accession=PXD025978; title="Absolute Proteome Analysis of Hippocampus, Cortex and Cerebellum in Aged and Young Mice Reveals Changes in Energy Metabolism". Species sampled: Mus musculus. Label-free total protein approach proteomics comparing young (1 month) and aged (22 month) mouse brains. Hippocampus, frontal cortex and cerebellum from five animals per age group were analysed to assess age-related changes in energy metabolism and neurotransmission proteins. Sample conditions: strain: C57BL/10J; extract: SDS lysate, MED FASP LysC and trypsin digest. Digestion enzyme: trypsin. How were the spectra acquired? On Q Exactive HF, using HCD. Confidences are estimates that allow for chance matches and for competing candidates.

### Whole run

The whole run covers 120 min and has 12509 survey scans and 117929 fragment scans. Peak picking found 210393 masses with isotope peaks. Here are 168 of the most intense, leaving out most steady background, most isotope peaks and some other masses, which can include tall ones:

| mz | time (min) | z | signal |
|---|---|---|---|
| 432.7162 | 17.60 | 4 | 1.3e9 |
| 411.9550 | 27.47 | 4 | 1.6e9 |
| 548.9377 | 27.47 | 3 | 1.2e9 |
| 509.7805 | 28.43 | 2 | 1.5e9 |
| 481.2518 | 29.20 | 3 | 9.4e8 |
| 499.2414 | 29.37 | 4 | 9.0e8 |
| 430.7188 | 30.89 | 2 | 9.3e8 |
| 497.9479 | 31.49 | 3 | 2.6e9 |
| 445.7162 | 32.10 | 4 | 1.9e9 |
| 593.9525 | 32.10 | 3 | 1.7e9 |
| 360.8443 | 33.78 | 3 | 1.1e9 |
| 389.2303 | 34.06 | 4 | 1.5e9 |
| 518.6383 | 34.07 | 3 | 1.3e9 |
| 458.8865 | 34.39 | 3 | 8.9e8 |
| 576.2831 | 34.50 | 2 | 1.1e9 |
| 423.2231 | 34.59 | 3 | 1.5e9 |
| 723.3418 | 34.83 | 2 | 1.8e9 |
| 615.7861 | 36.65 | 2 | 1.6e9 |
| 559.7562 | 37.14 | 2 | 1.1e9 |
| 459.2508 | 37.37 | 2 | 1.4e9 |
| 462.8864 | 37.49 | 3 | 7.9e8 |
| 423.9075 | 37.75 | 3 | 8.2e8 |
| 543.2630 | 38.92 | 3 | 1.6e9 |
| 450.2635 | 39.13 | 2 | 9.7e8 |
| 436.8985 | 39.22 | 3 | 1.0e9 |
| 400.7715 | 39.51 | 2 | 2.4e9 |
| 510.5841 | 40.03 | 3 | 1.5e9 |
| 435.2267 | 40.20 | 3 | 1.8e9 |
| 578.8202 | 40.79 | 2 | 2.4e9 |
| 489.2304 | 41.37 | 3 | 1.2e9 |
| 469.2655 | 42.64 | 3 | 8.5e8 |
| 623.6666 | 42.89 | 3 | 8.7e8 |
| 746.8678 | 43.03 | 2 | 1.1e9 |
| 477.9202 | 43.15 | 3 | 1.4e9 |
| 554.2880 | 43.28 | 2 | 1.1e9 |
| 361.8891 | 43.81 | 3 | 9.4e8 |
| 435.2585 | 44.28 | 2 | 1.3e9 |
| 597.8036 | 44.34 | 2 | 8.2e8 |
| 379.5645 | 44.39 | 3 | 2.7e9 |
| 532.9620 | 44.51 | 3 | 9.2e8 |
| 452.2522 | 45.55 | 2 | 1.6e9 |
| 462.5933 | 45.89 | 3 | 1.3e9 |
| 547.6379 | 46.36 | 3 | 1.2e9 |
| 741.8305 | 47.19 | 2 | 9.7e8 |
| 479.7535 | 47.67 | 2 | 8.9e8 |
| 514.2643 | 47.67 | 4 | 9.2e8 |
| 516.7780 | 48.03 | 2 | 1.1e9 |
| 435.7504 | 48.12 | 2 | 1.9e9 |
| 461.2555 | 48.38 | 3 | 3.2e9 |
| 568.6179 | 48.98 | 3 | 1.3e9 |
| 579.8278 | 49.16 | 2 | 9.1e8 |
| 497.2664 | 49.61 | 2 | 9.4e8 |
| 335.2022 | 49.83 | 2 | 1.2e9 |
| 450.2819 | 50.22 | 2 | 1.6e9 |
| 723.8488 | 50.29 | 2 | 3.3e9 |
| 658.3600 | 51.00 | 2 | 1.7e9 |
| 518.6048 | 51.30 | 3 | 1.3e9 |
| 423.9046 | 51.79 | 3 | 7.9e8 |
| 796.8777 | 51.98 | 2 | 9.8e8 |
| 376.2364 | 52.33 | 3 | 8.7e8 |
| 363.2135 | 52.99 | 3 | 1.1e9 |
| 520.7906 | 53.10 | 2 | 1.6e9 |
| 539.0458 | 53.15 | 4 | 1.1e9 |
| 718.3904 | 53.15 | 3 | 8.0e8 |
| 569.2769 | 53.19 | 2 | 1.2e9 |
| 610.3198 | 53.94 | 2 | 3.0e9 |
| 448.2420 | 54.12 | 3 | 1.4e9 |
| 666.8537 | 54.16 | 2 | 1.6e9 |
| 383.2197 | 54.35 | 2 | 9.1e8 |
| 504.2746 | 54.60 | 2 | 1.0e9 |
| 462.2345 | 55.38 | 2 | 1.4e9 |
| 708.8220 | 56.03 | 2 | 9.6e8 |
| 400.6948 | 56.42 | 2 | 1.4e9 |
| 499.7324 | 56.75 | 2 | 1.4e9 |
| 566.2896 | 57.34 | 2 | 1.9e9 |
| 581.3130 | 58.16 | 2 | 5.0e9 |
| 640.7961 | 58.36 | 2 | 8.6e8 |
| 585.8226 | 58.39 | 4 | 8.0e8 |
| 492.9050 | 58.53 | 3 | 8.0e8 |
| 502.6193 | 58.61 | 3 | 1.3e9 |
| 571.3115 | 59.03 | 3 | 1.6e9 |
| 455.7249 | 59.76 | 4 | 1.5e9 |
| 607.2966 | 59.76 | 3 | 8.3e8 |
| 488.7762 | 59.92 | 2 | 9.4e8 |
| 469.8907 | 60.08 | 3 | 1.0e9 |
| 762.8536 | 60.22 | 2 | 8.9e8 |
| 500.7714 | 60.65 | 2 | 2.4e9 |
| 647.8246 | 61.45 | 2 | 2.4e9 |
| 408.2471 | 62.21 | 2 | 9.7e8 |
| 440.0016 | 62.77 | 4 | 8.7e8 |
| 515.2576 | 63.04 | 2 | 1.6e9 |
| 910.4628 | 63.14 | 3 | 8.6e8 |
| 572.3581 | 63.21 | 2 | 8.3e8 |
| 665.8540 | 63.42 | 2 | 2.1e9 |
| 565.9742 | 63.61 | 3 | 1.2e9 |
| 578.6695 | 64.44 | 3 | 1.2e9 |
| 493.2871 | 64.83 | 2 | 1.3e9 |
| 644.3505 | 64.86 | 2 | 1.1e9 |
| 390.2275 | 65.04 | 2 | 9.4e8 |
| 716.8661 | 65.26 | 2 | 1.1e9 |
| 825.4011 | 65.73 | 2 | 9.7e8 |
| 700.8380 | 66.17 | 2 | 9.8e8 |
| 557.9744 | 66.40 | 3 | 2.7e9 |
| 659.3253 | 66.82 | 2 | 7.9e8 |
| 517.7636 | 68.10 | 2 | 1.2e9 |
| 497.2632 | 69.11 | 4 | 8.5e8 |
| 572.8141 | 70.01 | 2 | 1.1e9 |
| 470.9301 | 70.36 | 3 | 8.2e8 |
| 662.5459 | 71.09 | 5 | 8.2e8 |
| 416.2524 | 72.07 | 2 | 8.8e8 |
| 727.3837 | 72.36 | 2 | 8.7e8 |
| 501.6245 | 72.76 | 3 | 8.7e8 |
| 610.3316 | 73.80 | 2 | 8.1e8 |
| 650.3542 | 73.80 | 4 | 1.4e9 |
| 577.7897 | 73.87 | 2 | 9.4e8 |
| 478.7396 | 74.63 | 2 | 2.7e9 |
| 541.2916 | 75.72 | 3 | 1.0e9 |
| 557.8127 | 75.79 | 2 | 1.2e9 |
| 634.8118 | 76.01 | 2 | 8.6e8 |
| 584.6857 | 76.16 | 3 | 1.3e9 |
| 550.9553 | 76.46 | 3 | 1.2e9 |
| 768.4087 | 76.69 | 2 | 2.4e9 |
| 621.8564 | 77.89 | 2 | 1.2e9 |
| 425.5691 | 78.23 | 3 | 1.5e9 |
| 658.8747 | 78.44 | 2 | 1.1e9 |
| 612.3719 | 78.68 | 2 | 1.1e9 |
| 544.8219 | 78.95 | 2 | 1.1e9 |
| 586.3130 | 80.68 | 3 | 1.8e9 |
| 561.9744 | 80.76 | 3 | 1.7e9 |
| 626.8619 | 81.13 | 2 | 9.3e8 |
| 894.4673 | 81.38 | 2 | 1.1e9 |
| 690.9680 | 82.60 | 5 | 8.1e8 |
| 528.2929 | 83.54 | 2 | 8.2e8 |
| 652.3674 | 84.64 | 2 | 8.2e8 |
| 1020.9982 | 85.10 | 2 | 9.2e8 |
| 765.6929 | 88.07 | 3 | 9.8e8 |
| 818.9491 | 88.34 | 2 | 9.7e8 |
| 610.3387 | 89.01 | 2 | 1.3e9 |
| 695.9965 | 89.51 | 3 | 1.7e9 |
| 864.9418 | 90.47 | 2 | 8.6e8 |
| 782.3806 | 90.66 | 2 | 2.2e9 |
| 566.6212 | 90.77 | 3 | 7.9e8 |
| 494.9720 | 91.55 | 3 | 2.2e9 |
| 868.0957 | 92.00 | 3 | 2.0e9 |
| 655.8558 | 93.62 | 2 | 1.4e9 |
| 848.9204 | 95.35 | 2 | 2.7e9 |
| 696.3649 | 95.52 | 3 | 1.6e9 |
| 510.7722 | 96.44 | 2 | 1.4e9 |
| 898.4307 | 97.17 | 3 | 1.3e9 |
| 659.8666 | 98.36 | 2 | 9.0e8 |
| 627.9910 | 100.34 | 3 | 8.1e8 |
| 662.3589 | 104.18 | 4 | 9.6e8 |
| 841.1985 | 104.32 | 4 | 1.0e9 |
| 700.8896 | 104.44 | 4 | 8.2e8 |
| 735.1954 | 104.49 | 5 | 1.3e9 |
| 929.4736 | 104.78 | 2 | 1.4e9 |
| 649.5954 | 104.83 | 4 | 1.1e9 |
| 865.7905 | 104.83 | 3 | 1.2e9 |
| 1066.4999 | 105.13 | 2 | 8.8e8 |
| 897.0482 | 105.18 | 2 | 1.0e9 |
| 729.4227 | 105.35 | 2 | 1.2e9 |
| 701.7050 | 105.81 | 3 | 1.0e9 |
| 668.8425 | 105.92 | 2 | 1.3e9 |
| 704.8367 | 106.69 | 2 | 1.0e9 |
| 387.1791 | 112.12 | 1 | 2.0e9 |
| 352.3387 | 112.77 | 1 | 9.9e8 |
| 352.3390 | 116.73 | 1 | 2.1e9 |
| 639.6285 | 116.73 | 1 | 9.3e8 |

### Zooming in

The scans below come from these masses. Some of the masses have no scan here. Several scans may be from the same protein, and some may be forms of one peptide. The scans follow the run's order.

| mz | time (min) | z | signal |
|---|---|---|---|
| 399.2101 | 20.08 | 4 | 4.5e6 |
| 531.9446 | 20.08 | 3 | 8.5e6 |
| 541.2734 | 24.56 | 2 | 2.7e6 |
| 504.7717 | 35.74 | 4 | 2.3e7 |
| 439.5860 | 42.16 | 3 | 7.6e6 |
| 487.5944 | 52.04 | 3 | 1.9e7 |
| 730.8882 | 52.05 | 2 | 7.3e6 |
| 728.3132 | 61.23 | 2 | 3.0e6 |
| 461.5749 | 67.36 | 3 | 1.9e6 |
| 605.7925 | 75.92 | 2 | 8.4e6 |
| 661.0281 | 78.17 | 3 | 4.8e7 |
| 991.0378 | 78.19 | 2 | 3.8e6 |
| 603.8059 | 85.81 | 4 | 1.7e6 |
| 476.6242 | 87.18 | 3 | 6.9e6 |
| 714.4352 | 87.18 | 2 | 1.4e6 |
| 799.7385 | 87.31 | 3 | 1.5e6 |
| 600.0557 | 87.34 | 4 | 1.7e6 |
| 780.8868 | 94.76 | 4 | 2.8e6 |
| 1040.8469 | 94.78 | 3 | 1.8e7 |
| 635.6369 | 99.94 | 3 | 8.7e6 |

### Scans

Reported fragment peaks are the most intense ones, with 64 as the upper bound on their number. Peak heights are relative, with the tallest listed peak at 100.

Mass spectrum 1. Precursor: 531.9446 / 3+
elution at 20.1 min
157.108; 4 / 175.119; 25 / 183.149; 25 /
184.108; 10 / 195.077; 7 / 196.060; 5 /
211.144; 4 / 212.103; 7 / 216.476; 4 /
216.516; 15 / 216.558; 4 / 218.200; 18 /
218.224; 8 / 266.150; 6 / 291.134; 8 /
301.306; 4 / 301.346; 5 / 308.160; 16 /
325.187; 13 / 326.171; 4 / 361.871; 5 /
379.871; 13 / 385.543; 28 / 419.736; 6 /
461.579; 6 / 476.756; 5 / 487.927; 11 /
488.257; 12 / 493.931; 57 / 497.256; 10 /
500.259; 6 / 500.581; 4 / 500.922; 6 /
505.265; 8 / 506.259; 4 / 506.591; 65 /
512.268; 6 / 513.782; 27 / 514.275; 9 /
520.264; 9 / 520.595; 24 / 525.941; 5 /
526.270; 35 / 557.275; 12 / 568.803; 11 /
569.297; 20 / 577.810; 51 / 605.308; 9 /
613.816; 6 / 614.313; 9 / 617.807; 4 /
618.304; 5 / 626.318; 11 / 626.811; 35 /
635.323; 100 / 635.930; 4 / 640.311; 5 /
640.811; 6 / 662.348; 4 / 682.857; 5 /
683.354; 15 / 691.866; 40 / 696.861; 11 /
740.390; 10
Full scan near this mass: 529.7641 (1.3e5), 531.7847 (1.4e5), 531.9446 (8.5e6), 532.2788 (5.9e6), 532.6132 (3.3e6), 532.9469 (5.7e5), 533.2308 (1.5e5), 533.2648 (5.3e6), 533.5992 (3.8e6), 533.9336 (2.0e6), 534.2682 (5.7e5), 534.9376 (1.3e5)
Best hit: NPIDQGNPARARER
Confidence: firm, 99%
Also possible: none in contention
Peak assignments: 157.108 y1-H2O, 175.119 y1, 183.149 PI-CO internal, 184.108 a2, 195.077 b2-NH3, 211.144 PI internal, 212.103 b2, 266.150 y4++, 308.160 b3-NH3, 325.187 b3, 326.171 PID internal, 419.736 y7-NH3++, 461.579 y12+++, 476.756 y8-NH3++, 493.931 y13+++, 505.265 y9-NH3++, 513.782 y9++, 514.275 y4-NH3, 525.941 precursor-H2O+++, 526.270 precursor-NH3+++, 568.803 y10-H2O++, 569.297 y10-NH3++, 577.810 y10++, 626.318 y11-H2O++, 626.811 y11-NH3++, 635.323 y11++, 682.857 y12-H2O++, 683.354 y12-NH3++, 691.866 y12++, 740.390 y13++

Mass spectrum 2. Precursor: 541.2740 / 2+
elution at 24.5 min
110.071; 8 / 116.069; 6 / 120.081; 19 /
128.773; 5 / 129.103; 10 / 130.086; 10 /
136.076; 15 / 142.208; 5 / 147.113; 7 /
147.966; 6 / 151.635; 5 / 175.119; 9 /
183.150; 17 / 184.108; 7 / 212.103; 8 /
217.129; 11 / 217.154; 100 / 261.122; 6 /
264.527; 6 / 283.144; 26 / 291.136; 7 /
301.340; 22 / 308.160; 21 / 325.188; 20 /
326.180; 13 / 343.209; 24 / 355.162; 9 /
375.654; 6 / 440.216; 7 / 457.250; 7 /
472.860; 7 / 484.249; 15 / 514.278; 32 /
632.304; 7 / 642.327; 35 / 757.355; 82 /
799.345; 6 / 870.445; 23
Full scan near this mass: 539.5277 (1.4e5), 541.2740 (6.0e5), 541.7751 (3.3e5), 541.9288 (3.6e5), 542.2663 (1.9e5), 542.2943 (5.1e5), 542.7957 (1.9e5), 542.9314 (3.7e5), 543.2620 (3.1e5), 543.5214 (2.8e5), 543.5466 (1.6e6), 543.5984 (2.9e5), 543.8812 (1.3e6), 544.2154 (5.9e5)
Compared with scan 1, the neutral mass is about 512.28 Da lighter. The peaks in common include that scan's b2, b3 and y1. Moved by the same mass, divided by the ion's charge: scan 1's y13++ to 484.249 (y9++ here).
Best hit: NPIDQGNPAR
Confidence: firm, 99%
Also possible: none in contention
Peak assignments: 175.119 y1, 184.108 a2, 212.103 b2, 308.160 b3-NH3, 325.188 b3, 326.180 y3-NH3, 343.209 y3, 440.216 b4, 457.250 y4, 484.249 y9++, 514.278 y5, 642.327 y6, 757.355 y7, 870.445 y8

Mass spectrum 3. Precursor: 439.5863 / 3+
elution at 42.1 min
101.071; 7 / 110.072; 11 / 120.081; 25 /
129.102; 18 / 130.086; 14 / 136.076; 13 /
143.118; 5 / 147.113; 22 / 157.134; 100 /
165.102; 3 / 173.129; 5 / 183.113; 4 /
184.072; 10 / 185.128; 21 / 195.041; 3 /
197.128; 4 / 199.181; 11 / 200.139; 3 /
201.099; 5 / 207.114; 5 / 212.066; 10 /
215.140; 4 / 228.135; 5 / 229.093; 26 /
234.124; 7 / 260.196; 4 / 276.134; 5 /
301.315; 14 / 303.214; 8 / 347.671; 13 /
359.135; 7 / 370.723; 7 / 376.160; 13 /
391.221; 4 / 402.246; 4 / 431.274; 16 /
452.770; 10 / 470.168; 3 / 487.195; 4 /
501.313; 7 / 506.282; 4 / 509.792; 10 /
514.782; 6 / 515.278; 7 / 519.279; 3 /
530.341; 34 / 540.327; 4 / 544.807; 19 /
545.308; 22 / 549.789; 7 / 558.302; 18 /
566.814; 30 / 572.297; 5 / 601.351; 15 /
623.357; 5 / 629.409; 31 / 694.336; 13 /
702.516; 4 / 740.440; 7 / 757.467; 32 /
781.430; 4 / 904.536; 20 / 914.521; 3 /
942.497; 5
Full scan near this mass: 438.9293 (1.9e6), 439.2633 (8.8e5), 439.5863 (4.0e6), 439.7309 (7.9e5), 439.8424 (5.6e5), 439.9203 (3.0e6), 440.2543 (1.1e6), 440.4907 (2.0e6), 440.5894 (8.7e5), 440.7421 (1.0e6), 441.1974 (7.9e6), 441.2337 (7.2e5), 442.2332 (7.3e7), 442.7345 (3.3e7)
Best hit: ALNNFQVVQRK
Confidence: firm, 99%
Also possible: none in contention
Peak assignments: 101.071 immonium Q, 120.081 immonium F, 129.102 y1-H2O, 130.086 y1-NH3, 147.113 y1, 157.134 a2, 185.128 b2, 200.139 LN-CO internal, 201.099 NN-CO internal, 228.135 LN internal, 229.093 NN internal, 276.134 FQ internal, 303.214 y2, 370.723 y6-NH3++, 376.160 NNF internal, 431.274 y3, 452.770 y7++, 509.792 y8++, 530.341 y4, 558.302 y9-NH3++, 566.814 y9++, 623.357 y10++, 629.409 y5, 740.440 y6-NH3, 757.467 y6, 904.536 y7

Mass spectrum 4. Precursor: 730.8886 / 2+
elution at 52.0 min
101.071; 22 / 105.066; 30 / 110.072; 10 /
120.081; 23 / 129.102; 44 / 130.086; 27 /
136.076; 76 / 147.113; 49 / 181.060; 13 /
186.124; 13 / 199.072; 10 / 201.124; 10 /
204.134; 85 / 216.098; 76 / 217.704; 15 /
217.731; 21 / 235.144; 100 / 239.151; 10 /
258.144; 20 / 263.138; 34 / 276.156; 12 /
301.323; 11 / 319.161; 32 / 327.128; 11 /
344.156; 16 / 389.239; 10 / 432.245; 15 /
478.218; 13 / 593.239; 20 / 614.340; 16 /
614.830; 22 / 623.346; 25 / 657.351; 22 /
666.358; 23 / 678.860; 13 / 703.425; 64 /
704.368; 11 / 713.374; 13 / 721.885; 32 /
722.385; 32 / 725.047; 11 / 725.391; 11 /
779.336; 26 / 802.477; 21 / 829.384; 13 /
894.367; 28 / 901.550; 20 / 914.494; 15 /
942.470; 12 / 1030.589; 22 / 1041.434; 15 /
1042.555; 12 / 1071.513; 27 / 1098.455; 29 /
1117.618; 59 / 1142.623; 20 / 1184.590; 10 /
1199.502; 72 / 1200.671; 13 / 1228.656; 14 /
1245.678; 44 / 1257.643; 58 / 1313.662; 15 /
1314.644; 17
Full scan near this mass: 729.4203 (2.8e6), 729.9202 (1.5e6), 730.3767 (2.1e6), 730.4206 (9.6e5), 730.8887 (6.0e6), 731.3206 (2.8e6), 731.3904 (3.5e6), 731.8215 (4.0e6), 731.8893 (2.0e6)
Best hit: SQQSEVTRILDGK
Confidence: firm, 99%
Also possible: none in contention
Peak assignments: 101.071 immonium Q, 129.102 y1-H2O, 130.086 y1-NH3, 147.113 y1, 186.124 y2-H2O, 199.072 b2-NH3, 201.124 VT internal, 204.134 y2, 216.098 b2, 319.161 y3, 327.128 b3-NH3, 344.156 b3, 432.245 y4, 614.340 y11-H2O++, 614.830 y11-NH3++, 623.346 y11++, 678.860 y12-NH3++, 721.885 precursor-H2O++, 722.385 precursor-H2O++ isotope, 802.477 y7, 901.550 y8, 1030.589 y9, 1117.618 y10, 1142.623 b10, 1228.656 y11-NH3, 1245.678 y11, 1257.643 b11
Likely interfering peptide: YVTGFDSVDDESK [z=2] - 263.138 b2, 593.239 y5, 779.336 y7, 894.367 y8, 1041.434 y9, 1098.455 y10, 1199.502 y11

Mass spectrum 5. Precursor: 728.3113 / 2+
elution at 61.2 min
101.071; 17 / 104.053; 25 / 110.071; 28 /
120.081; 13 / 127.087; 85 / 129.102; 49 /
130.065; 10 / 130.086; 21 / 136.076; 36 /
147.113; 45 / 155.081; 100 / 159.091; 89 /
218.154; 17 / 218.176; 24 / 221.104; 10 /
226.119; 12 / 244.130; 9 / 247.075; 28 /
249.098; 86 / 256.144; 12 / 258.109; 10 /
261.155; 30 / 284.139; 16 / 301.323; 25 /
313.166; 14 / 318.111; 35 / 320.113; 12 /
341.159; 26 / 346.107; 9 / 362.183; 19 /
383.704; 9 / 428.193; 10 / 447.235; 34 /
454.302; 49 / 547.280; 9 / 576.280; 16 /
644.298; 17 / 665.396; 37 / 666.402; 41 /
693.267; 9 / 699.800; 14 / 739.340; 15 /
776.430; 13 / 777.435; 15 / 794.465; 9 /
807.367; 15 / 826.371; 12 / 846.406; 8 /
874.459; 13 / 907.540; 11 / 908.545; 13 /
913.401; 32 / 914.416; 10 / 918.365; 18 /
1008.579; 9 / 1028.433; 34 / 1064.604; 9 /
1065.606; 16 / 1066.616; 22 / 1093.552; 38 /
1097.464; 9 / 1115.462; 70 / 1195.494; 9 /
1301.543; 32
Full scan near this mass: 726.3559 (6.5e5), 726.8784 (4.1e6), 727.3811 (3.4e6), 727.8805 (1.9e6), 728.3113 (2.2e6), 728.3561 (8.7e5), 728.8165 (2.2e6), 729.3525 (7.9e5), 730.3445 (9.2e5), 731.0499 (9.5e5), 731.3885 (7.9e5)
Best hit: GPWSDSSYEWNK
Confidence: firm, 99%
Also possible: none in contention
Peak assignments: 127.087 a2, 129.102 y1-H2O, 130.086 y1-NH3, 136.076 immonium Y, 147.113 y1, 155.081 b2, 159.091 immonium W, 244.130 y2-NH3, 256.144 PW-CO internal, 261.155 y2, 284.139 PW internal, 313.166 a3, 341.159 b3, 428.193 b4, 447.235 y3, 576.280 y4, 699.800 y11++, 739.340 y5, 826.371 y6, 913.401 y7, 1028.433 y8, 1115.462 y9, 1301.543 y10
Likely interfering peptide: MDAAGTLQPNPPLK [z=2] - 247.075 b2, 318.111 b3, 454.302 y4, 665.396 y6, 1064.604 y10

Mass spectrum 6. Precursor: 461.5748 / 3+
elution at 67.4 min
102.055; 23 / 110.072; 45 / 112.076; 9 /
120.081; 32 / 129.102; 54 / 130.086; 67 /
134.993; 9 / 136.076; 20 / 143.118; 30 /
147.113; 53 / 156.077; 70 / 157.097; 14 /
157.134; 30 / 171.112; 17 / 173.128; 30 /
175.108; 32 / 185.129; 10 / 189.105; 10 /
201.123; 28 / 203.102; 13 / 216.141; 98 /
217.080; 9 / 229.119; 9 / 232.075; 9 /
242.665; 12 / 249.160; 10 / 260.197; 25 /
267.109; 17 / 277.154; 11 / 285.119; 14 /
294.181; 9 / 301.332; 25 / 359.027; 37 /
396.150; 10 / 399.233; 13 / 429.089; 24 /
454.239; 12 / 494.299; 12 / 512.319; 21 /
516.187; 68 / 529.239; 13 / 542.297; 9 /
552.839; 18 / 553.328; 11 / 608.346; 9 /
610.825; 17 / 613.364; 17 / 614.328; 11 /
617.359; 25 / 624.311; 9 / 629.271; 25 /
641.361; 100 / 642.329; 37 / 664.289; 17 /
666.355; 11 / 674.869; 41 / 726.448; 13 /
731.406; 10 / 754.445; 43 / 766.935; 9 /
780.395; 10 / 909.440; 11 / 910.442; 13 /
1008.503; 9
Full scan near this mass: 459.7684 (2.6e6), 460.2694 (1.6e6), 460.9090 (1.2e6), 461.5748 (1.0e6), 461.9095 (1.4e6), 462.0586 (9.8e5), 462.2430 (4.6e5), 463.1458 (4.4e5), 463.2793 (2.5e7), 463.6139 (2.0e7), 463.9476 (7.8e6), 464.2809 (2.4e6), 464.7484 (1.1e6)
Best hit: LREIELLCQEH
Confidence: firm, 99%
Also possible: none in contention
Peak assignments: 102.055 immonium E, 110.072 immonium H, 156.077 y1, 267.109 y2-H2O, 285.119 y2, 396.150 y3-NH3, 399.233 b3, 512.319 b4, 516.187 y4, 613.364 a5, 614.328 b10++, 629.271 y5, 641.361 b5, 726.448 a6, 754.445 b6

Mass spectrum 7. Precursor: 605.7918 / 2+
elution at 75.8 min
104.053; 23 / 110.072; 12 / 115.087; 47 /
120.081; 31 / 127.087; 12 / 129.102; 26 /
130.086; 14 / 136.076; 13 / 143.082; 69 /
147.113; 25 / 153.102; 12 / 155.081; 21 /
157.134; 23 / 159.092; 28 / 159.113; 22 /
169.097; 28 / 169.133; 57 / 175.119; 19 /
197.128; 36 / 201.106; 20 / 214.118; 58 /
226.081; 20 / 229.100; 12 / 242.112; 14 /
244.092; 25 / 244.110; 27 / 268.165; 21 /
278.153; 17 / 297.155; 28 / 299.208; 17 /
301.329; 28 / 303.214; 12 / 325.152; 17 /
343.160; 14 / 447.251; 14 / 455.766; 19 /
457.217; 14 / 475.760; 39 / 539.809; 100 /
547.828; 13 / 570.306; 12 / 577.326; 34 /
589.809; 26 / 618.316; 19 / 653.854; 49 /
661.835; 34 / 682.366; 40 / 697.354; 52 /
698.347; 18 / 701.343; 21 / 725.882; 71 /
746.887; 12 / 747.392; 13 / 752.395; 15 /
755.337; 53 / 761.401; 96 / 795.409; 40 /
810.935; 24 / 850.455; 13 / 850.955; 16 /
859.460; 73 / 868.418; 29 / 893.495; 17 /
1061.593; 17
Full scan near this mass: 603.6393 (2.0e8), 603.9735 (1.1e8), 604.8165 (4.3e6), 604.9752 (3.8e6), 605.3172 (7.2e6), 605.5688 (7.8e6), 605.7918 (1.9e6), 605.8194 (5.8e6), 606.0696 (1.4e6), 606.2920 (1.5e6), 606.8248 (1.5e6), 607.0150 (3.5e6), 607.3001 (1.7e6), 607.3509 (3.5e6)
Best hit: ENVLGSAFDMK
Confidence: good, 90%
Also possible: none in contention
Peak assignments: 104.053 immonium M, 120.081 immonium F, 129.102 y1-H2O, 130.086 y1-NH3, 147.113 y1, 226.081 b2-H2O, 244.092 b2, 278.153 y2, 325.152 b3-H2O, 343.160 b3, 755.337 y7, 868.418 y8

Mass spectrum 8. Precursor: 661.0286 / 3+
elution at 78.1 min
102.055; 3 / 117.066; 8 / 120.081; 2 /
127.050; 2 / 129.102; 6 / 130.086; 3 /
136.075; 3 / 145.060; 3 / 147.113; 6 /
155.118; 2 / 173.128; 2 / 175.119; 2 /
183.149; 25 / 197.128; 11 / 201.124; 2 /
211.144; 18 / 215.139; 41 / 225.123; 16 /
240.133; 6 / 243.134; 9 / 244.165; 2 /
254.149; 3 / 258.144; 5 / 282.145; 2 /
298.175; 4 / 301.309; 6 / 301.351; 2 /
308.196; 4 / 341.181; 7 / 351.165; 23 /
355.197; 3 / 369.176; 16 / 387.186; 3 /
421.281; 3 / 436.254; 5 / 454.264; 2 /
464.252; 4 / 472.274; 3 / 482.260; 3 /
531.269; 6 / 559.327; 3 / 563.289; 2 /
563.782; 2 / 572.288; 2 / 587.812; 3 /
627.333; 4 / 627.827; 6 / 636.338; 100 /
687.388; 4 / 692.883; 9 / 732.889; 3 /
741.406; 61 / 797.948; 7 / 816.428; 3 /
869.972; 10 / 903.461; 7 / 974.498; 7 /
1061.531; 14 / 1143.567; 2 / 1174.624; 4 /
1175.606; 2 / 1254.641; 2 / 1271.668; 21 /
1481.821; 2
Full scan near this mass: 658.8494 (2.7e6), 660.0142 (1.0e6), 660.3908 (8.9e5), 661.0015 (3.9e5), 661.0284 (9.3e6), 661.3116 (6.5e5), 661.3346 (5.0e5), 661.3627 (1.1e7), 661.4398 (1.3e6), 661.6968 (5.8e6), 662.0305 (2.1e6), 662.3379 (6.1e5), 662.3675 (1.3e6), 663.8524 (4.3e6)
Best hit: ELGSLPLPLSASEQRQQK
Confidence: firm, 99%
Also possible: none in contention
Peak assignments: 102.055 a1, 117.066 GS-CO internal, 127.050 GS-H2O internal, 129.102 y1-H2O, 130.086 y1-NH3, 145.060 GS internal, 147.113 y1, 173.128 SL-CO internal, 183.149 LP-CO internal, 201.124 SL internal, 211.144 LP internal, 215.139 a2, 225.123 b2-H2O, 243.134 b2, 258.144 y2-NH3, 282.145 b3-H2O, 298.175 SLP internal, 308.196 PLP internal, 355.197 GSLP internal, 369.176 b4-H2O, 387.186 b4, 421.281 LPLP internal, 482.260 b5-H2O, 531.269 y9++, 559.327 y4, 587.812 y10++, 627.333 y11-H2O++, 627.827 y11-NH3++, 636.338 y11++, 687.388 y5, 692.883 y12++, 732.889 y13-NH3++, 741.406 y13++, 797.948 y14++, 816.428 y6, 869.972 y16++, 903.461 y7, 974.498 y8, 1061.531 y9, 1174.624 y10, 1254.641 y11-NH3, 1271.668 y11

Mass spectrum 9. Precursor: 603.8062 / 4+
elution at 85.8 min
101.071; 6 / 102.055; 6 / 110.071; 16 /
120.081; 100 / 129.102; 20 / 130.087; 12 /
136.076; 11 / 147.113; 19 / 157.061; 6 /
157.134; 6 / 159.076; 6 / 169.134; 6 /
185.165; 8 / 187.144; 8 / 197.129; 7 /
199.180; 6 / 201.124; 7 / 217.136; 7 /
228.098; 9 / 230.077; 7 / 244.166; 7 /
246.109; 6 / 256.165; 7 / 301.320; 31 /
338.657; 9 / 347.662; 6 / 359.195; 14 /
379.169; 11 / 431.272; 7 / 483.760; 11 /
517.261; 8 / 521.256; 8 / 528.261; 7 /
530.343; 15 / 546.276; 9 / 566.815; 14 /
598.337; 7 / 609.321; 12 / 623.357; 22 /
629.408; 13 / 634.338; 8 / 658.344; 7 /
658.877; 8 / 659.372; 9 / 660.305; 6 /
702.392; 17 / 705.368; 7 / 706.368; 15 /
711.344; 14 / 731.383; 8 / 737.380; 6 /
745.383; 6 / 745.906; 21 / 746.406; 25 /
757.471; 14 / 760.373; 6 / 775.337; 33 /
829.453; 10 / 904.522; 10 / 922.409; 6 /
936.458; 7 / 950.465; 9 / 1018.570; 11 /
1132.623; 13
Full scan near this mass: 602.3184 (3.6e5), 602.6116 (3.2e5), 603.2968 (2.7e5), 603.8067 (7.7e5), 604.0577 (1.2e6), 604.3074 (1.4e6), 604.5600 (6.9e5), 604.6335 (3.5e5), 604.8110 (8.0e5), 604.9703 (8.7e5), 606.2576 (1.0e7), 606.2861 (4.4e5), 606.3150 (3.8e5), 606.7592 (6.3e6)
Against scan 3, the neutral mass is about 1095.46 Da heavier. The peaks in common include scan 3's y1, y3, y4, y5, y6, y9++ and y10++.
Best hit: ERLM[Oxidation]NDFSSALNNFQVVQRK
Confidence: firm, 99%
Also possible: none in contention
Peak assignments: 101.071 immonium Q, 102.055 a1, 120.081 immonium F, 129.102 y1-H2O, 130.087 y1-NH3, 147.113 y1, 159.076 SA internal, 228.098 SSA-H2O internal, 230.077 ND internal, 246.109 SSA internal, 359.195 SSAL internal, 379.169 b6-H2O++, 431.272 y3, 528.261 b4-H2O, 530.343 y4, 546.276 b4, 566.815 y9++, 623.357 y10++, 629.408 y5, 658.877 y11++, 702.392 y12++, 711.344 b6-CH4SO, 745.906 y13++, 746.406 y13++ isotope, 757.471 y6, 775.337 b6, 922.409 b7, 1018.570 y8, 1132.623 y9

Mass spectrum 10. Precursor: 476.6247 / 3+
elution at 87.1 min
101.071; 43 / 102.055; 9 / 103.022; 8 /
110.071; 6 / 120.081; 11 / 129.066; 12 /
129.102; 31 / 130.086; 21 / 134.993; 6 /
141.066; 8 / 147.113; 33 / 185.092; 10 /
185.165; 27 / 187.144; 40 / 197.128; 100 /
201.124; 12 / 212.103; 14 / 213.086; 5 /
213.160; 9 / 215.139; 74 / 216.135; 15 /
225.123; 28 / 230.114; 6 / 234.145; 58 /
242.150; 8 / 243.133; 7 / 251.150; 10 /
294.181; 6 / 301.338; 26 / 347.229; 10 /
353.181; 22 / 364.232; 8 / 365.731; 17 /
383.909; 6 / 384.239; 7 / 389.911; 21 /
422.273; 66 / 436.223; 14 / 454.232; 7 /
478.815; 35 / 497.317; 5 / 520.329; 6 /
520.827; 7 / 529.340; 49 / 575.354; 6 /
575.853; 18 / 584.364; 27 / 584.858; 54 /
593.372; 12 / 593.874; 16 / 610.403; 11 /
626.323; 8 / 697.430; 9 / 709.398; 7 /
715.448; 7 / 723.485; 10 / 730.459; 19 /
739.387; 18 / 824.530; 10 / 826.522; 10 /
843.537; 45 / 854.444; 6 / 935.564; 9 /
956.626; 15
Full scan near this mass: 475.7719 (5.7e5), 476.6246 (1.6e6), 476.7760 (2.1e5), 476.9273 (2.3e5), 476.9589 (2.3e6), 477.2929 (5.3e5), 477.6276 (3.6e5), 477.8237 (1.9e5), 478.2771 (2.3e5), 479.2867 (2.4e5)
Best hit: ELQTILNRIISK
Confidence: firm, 99%
Also possible: none in contention
Peak assignments: 101.071 immonium Q, 102.055 a1, 129.102 y1-H2O, 130.086 y1-NH3, 147.113 y1, 201.124 IS internal, 212.103 QT-H2O internal, 215.139 a2, 216.135 y2-H2O, 225.123 b2-H2O, 230.114 QT internal, 234.145 y2, 242.150 LQ internal, 243.133 b2, 347.229 y3, 353.181 b3-H2O, 365.731 y6++, 422.273 y7++, 454.232 b4-H2O, 478.815 y8++, 497.317 ILNR internal, 520.329 y9-H2O++, 520.827 y9-NH3++, 529.340 y9++, 584.364 y10-H2O++, 584.858 y10-NH3++, 593.372 y10++, 593.874 y10++ isotope, 730.459 y6, 826.522 y7-NH3, 843.537 y7, 956.626 y8

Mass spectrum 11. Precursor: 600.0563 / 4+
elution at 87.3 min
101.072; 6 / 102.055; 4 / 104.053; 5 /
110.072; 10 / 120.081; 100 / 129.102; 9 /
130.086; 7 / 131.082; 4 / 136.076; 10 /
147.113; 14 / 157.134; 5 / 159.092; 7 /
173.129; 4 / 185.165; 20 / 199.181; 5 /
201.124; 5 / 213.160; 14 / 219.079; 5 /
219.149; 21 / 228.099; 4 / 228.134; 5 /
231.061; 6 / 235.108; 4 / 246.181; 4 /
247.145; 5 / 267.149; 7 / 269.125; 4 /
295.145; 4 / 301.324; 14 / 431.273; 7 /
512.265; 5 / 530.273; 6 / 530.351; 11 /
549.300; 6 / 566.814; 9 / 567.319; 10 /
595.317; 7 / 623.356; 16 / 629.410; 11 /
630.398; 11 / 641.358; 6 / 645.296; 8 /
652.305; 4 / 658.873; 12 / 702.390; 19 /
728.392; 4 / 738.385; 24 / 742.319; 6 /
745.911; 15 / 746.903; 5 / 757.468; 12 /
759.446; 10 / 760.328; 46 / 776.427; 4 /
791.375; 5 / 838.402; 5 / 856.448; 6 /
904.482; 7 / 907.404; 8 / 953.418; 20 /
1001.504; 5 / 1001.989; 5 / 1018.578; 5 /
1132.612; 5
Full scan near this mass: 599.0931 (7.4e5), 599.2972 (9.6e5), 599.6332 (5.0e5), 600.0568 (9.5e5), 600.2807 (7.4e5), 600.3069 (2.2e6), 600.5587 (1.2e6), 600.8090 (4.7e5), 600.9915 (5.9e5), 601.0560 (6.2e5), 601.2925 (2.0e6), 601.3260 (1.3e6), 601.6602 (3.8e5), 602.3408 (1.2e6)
Relative to scan 9, the neutral mass is about 15.00 Da lighter. The peaks in common include scan 9's y6, y8, y9, y9++, y10++, y11++, y12++ and y13++. Moved by the same mass: that scan's b6 to 760.328, b7 to 907.404.
Best hit: ERLMN[Deamidated]DFSSALNNFQVVQRK
Confidence: firm, 98%
Also possible: none in contention
Peak assignments: 101.072 immonium Q, 102.055 a1, 104.053 immonium M, 120.081 immonium F, 129.102 y1-H2O, 130.086 y1-NH3, 147.113 y1, 228.134 LN internal, 231.061 N[Deamidated]D internal, 235.108 FS internal, 269.125 b2-NH3, 431.273 y3, 512.265 b4-H2O, 530.273 b4, 566.814 y9++, 567.319 y9++ isotope, 623.356 y10++, 629.410 y5, 645.296 b5, 658.873 y11++, 702.390 y12++, 742.319 b6-H2O, 745.911 y13++, 757.468 y6, 760.328 b6, 907.404 b7, 1018.578 y8, 1132.612 y9

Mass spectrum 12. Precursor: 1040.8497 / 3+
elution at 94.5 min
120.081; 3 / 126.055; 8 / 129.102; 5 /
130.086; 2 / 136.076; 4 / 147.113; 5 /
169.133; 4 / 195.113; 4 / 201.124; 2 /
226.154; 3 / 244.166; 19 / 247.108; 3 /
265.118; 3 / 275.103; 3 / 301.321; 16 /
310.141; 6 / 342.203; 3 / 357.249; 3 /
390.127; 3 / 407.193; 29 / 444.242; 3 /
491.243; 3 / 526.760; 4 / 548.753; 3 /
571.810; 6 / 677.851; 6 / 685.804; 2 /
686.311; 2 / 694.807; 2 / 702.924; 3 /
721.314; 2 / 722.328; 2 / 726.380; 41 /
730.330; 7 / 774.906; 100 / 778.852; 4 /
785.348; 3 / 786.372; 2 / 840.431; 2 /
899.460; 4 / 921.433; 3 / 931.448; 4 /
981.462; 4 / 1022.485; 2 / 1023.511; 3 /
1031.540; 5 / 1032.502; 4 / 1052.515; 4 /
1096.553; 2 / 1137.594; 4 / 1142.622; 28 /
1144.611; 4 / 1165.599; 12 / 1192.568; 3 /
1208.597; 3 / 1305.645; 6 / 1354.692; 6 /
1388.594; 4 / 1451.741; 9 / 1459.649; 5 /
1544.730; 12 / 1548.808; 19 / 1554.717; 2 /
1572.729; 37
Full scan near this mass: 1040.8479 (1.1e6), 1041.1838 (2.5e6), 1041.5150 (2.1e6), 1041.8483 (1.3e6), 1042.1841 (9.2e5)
Best hit: EYDPVEARQGQDAIPPPDPGEQIFNLPK
Confidence: good, 90%
Also possible: none in contention
Peak assignments: 120.081 immonium F, 129.102 y1-H2O, 130.086 y1-NH3, 136.076 immonium Y, 147.113 y1, 195.113 PP internal, 226.154 y2-H2O, 244.166 y2, 265.118 a2, 275.103 b2-H2O, 310.141 PPD internal, 357.249 y3, 390.127 b3-H2O, 407.193 PPPD internal, 571.810 y10++, 677.851 y12++, 685.804 b12-H2O++, 686.311 b12-H2O++ isotope, 694.807 b12++, 721.314 b13-H2O++, 726.380 y13++, 730.330 b13++, 774.906 y14++, 1142.622 y10, 1354.692 y12, 1388.594 b12, 1451.741 y13, 1459.649 b13, 1544.730 a14, 1548.808 y14, 1554.717 b14-H2O, 1572.729 b14

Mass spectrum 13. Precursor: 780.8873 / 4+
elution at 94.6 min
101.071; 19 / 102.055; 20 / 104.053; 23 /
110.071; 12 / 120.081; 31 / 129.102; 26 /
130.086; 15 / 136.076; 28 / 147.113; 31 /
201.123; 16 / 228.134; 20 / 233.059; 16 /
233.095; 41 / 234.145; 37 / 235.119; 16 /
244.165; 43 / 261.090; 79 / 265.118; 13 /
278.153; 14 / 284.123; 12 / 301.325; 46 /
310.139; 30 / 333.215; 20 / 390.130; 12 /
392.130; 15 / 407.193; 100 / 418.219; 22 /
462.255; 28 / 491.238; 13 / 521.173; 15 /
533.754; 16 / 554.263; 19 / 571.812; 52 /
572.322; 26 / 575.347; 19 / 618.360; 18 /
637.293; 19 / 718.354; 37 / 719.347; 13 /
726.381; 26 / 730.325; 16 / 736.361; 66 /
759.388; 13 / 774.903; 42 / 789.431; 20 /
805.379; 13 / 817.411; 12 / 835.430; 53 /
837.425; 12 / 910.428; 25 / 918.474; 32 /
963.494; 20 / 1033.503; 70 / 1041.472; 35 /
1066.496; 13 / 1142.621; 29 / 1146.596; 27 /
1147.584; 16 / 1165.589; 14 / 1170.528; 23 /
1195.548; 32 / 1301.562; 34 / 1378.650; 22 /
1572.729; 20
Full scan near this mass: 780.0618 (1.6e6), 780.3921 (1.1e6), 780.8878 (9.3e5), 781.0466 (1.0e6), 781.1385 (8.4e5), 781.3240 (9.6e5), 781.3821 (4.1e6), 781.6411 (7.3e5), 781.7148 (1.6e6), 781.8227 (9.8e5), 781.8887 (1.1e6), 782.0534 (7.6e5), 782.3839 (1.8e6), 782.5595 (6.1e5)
The same neutral mass as scan 12, in a different charge state and at about the same time. Shared peaks include that scan's b13++, b14, y1, y2, y10, y10++, y13++ and y14++.
Best hit: EYDPVEARQGQDAIPPPDPGEQIFNLPK
Confidence: good, 90%
Also possible: none in contention
Peak assignments: 101.071 immonium Q, 102.055 a1, 120.081 immonium F, 129.102 y1-H2O, 130.086 y1-NH3, 136.076 immonium Y, 147.113 y1, 244.165 y2, 265.118 a2, 284.123 PGE internal, 310.139 PPD internal, 390.130 b3-H2O, 571.812 y10++, 618.360 y5, 637.293 b11++, 726.381 y13++, 730.325 b13++, 774.903 y14++, 1142.621 y10, 1195.548 b22++, 1572.729 b14
Likely interfering peptide: MEMEMEQVFEMK [z=2] - 261.090 b2, 278.153 y2, 392.130 b3, 407.193 y3, 521.173 b4, 554.263 y4, 910.428 y7, 1041.472 y8, 1301.562 y10

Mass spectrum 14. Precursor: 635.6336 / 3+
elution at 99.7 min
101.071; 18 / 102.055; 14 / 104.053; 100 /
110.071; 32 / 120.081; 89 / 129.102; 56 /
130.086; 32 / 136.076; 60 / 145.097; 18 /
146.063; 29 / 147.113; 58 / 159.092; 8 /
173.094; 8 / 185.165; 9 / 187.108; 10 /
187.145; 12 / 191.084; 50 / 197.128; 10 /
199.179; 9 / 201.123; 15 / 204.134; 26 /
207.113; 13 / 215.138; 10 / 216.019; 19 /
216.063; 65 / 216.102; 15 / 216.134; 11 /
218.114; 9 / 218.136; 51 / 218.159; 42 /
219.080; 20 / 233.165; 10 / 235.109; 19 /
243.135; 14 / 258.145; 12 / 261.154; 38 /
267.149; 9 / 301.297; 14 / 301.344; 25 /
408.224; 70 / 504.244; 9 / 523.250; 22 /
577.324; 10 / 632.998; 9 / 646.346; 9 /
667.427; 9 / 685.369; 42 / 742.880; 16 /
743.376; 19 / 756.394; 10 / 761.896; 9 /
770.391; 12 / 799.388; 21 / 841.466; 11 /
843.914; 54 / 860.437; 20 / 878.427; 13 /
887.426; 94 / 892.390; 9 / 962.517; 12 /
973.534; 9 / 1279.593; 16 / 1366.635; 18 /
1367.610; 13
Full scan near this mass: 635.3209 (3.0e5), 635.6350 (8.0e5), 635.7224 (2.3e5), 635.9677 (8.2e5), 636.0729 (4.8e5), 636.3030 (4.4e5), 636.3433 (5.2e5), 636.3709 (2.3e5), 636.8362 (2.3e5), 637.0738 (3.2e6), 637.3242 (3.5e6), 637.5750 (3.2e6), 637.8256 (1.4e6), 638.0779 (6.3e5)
Best hit: MSSDDGIRMLYLDFGGK
Confidence: firm, 99%
Also possible: none in contention
Peak assignments: 104.053 immonium M, 120.081 immonium F, 129.102 y1-H2O, 130.086 y1-NH3, 136.076 immonium Y, 147.113 y1, 187.108 y2-NH3, 191.084 a2, 204.134 y2, 219.080 b2, 261.154 y3, 408.224 y4, 523.250 y5, 685.369 y12++, 742.880 y13++, 743.376 y13++ isotope, 843.914 y15++, 878.427 y16-H2O++, 887.426 y16++

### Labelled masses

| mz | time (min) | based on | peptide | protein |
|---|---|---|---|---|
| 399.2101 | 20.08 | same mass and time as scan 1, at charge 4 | NPIDQGNPARARER | Cnih2 |
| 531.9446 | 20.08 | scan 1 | NPIDQGNPARARER | Cnih2 |
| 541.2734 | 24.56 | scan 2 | NPIDQGNPAR | Cnih2 |
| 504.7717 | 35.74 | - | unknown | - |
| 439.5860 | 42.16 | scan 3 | ALNNFQVVQRK | Stx12 |
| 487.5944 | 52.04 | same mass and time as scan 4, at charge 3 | SQQSEVTRILDGK | Sh3bgrl3 |
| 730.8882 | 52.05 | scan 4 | SQQSEVTRILDGK | Sh3bgrl3 |
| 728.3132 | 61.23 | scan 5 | GPWSDSSYEWNK | Capn1 |
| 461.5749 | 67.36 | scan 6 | LREIELLCQEH | Mapre2 |
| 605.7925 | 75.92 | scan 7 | ENVLGSAFDMK | Pla2g7 |
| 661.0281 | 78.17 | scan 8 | ELGSLPLPLSASEQRQQK | Stx12 |
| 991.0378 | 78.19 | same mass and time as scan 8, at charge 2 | ELGSLPLPLSASEQRQQK | Stx12 |
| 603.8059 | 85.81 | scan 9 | ERLM[Oxidation]NDFSSALNNFQVVQRK | Stx12 |
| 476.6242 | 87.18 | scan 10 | ELQTILNRIISK | Capn1 |
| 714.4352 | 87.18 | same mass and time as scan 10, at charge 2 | ELQTILNRIISK | Capn1 |
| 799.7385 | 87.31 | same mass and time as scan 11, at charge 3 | ERLMN[Deamidated]DFSSALNNFQVVQRK | Stx12 |
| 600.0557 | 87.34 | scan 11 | ERLMN[Deamidated]DFSSALNNFQVVQRK | Stx12 |
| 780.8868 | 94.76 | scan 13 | EYDPVEARQGQDAIPPPDPGEQIFNLPK | Mapre2 |
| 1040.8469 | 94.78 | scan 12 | EYDPVEARQGQDAIPPPDPGEQIFNLPK | Mapre2 |
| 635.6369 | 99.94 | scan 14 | MSSDDGIRMLYLDFGGK | Sntb1 |

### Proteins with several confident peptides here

- Scans 1 and 2: 2 peptides of Protein cornichon homolog 2 (Cnih2, O35089). These scans cover residues 40-53 of its 160 residues.
- Scans 3, 8, 9 and 11: 3 peptides of Syntaxin-12 (Stx12, Q9ER00). These scans cover residues 83-100 and 104-123 of its 274 residues.
- Scans 5 and 10: 2 peptides of Calpain-1 catalytic subunit (Capn1, O35350). These scans cover residues 305-316 and 564-575 of its 713 residues.
- Scans 6, 12 and 13: 2 peptides of Microtubule-associated protein RP/EB family member 2 (Mapre2, Q8R001). These scans cover residues 165-192 and 271-281 of its 326 residues.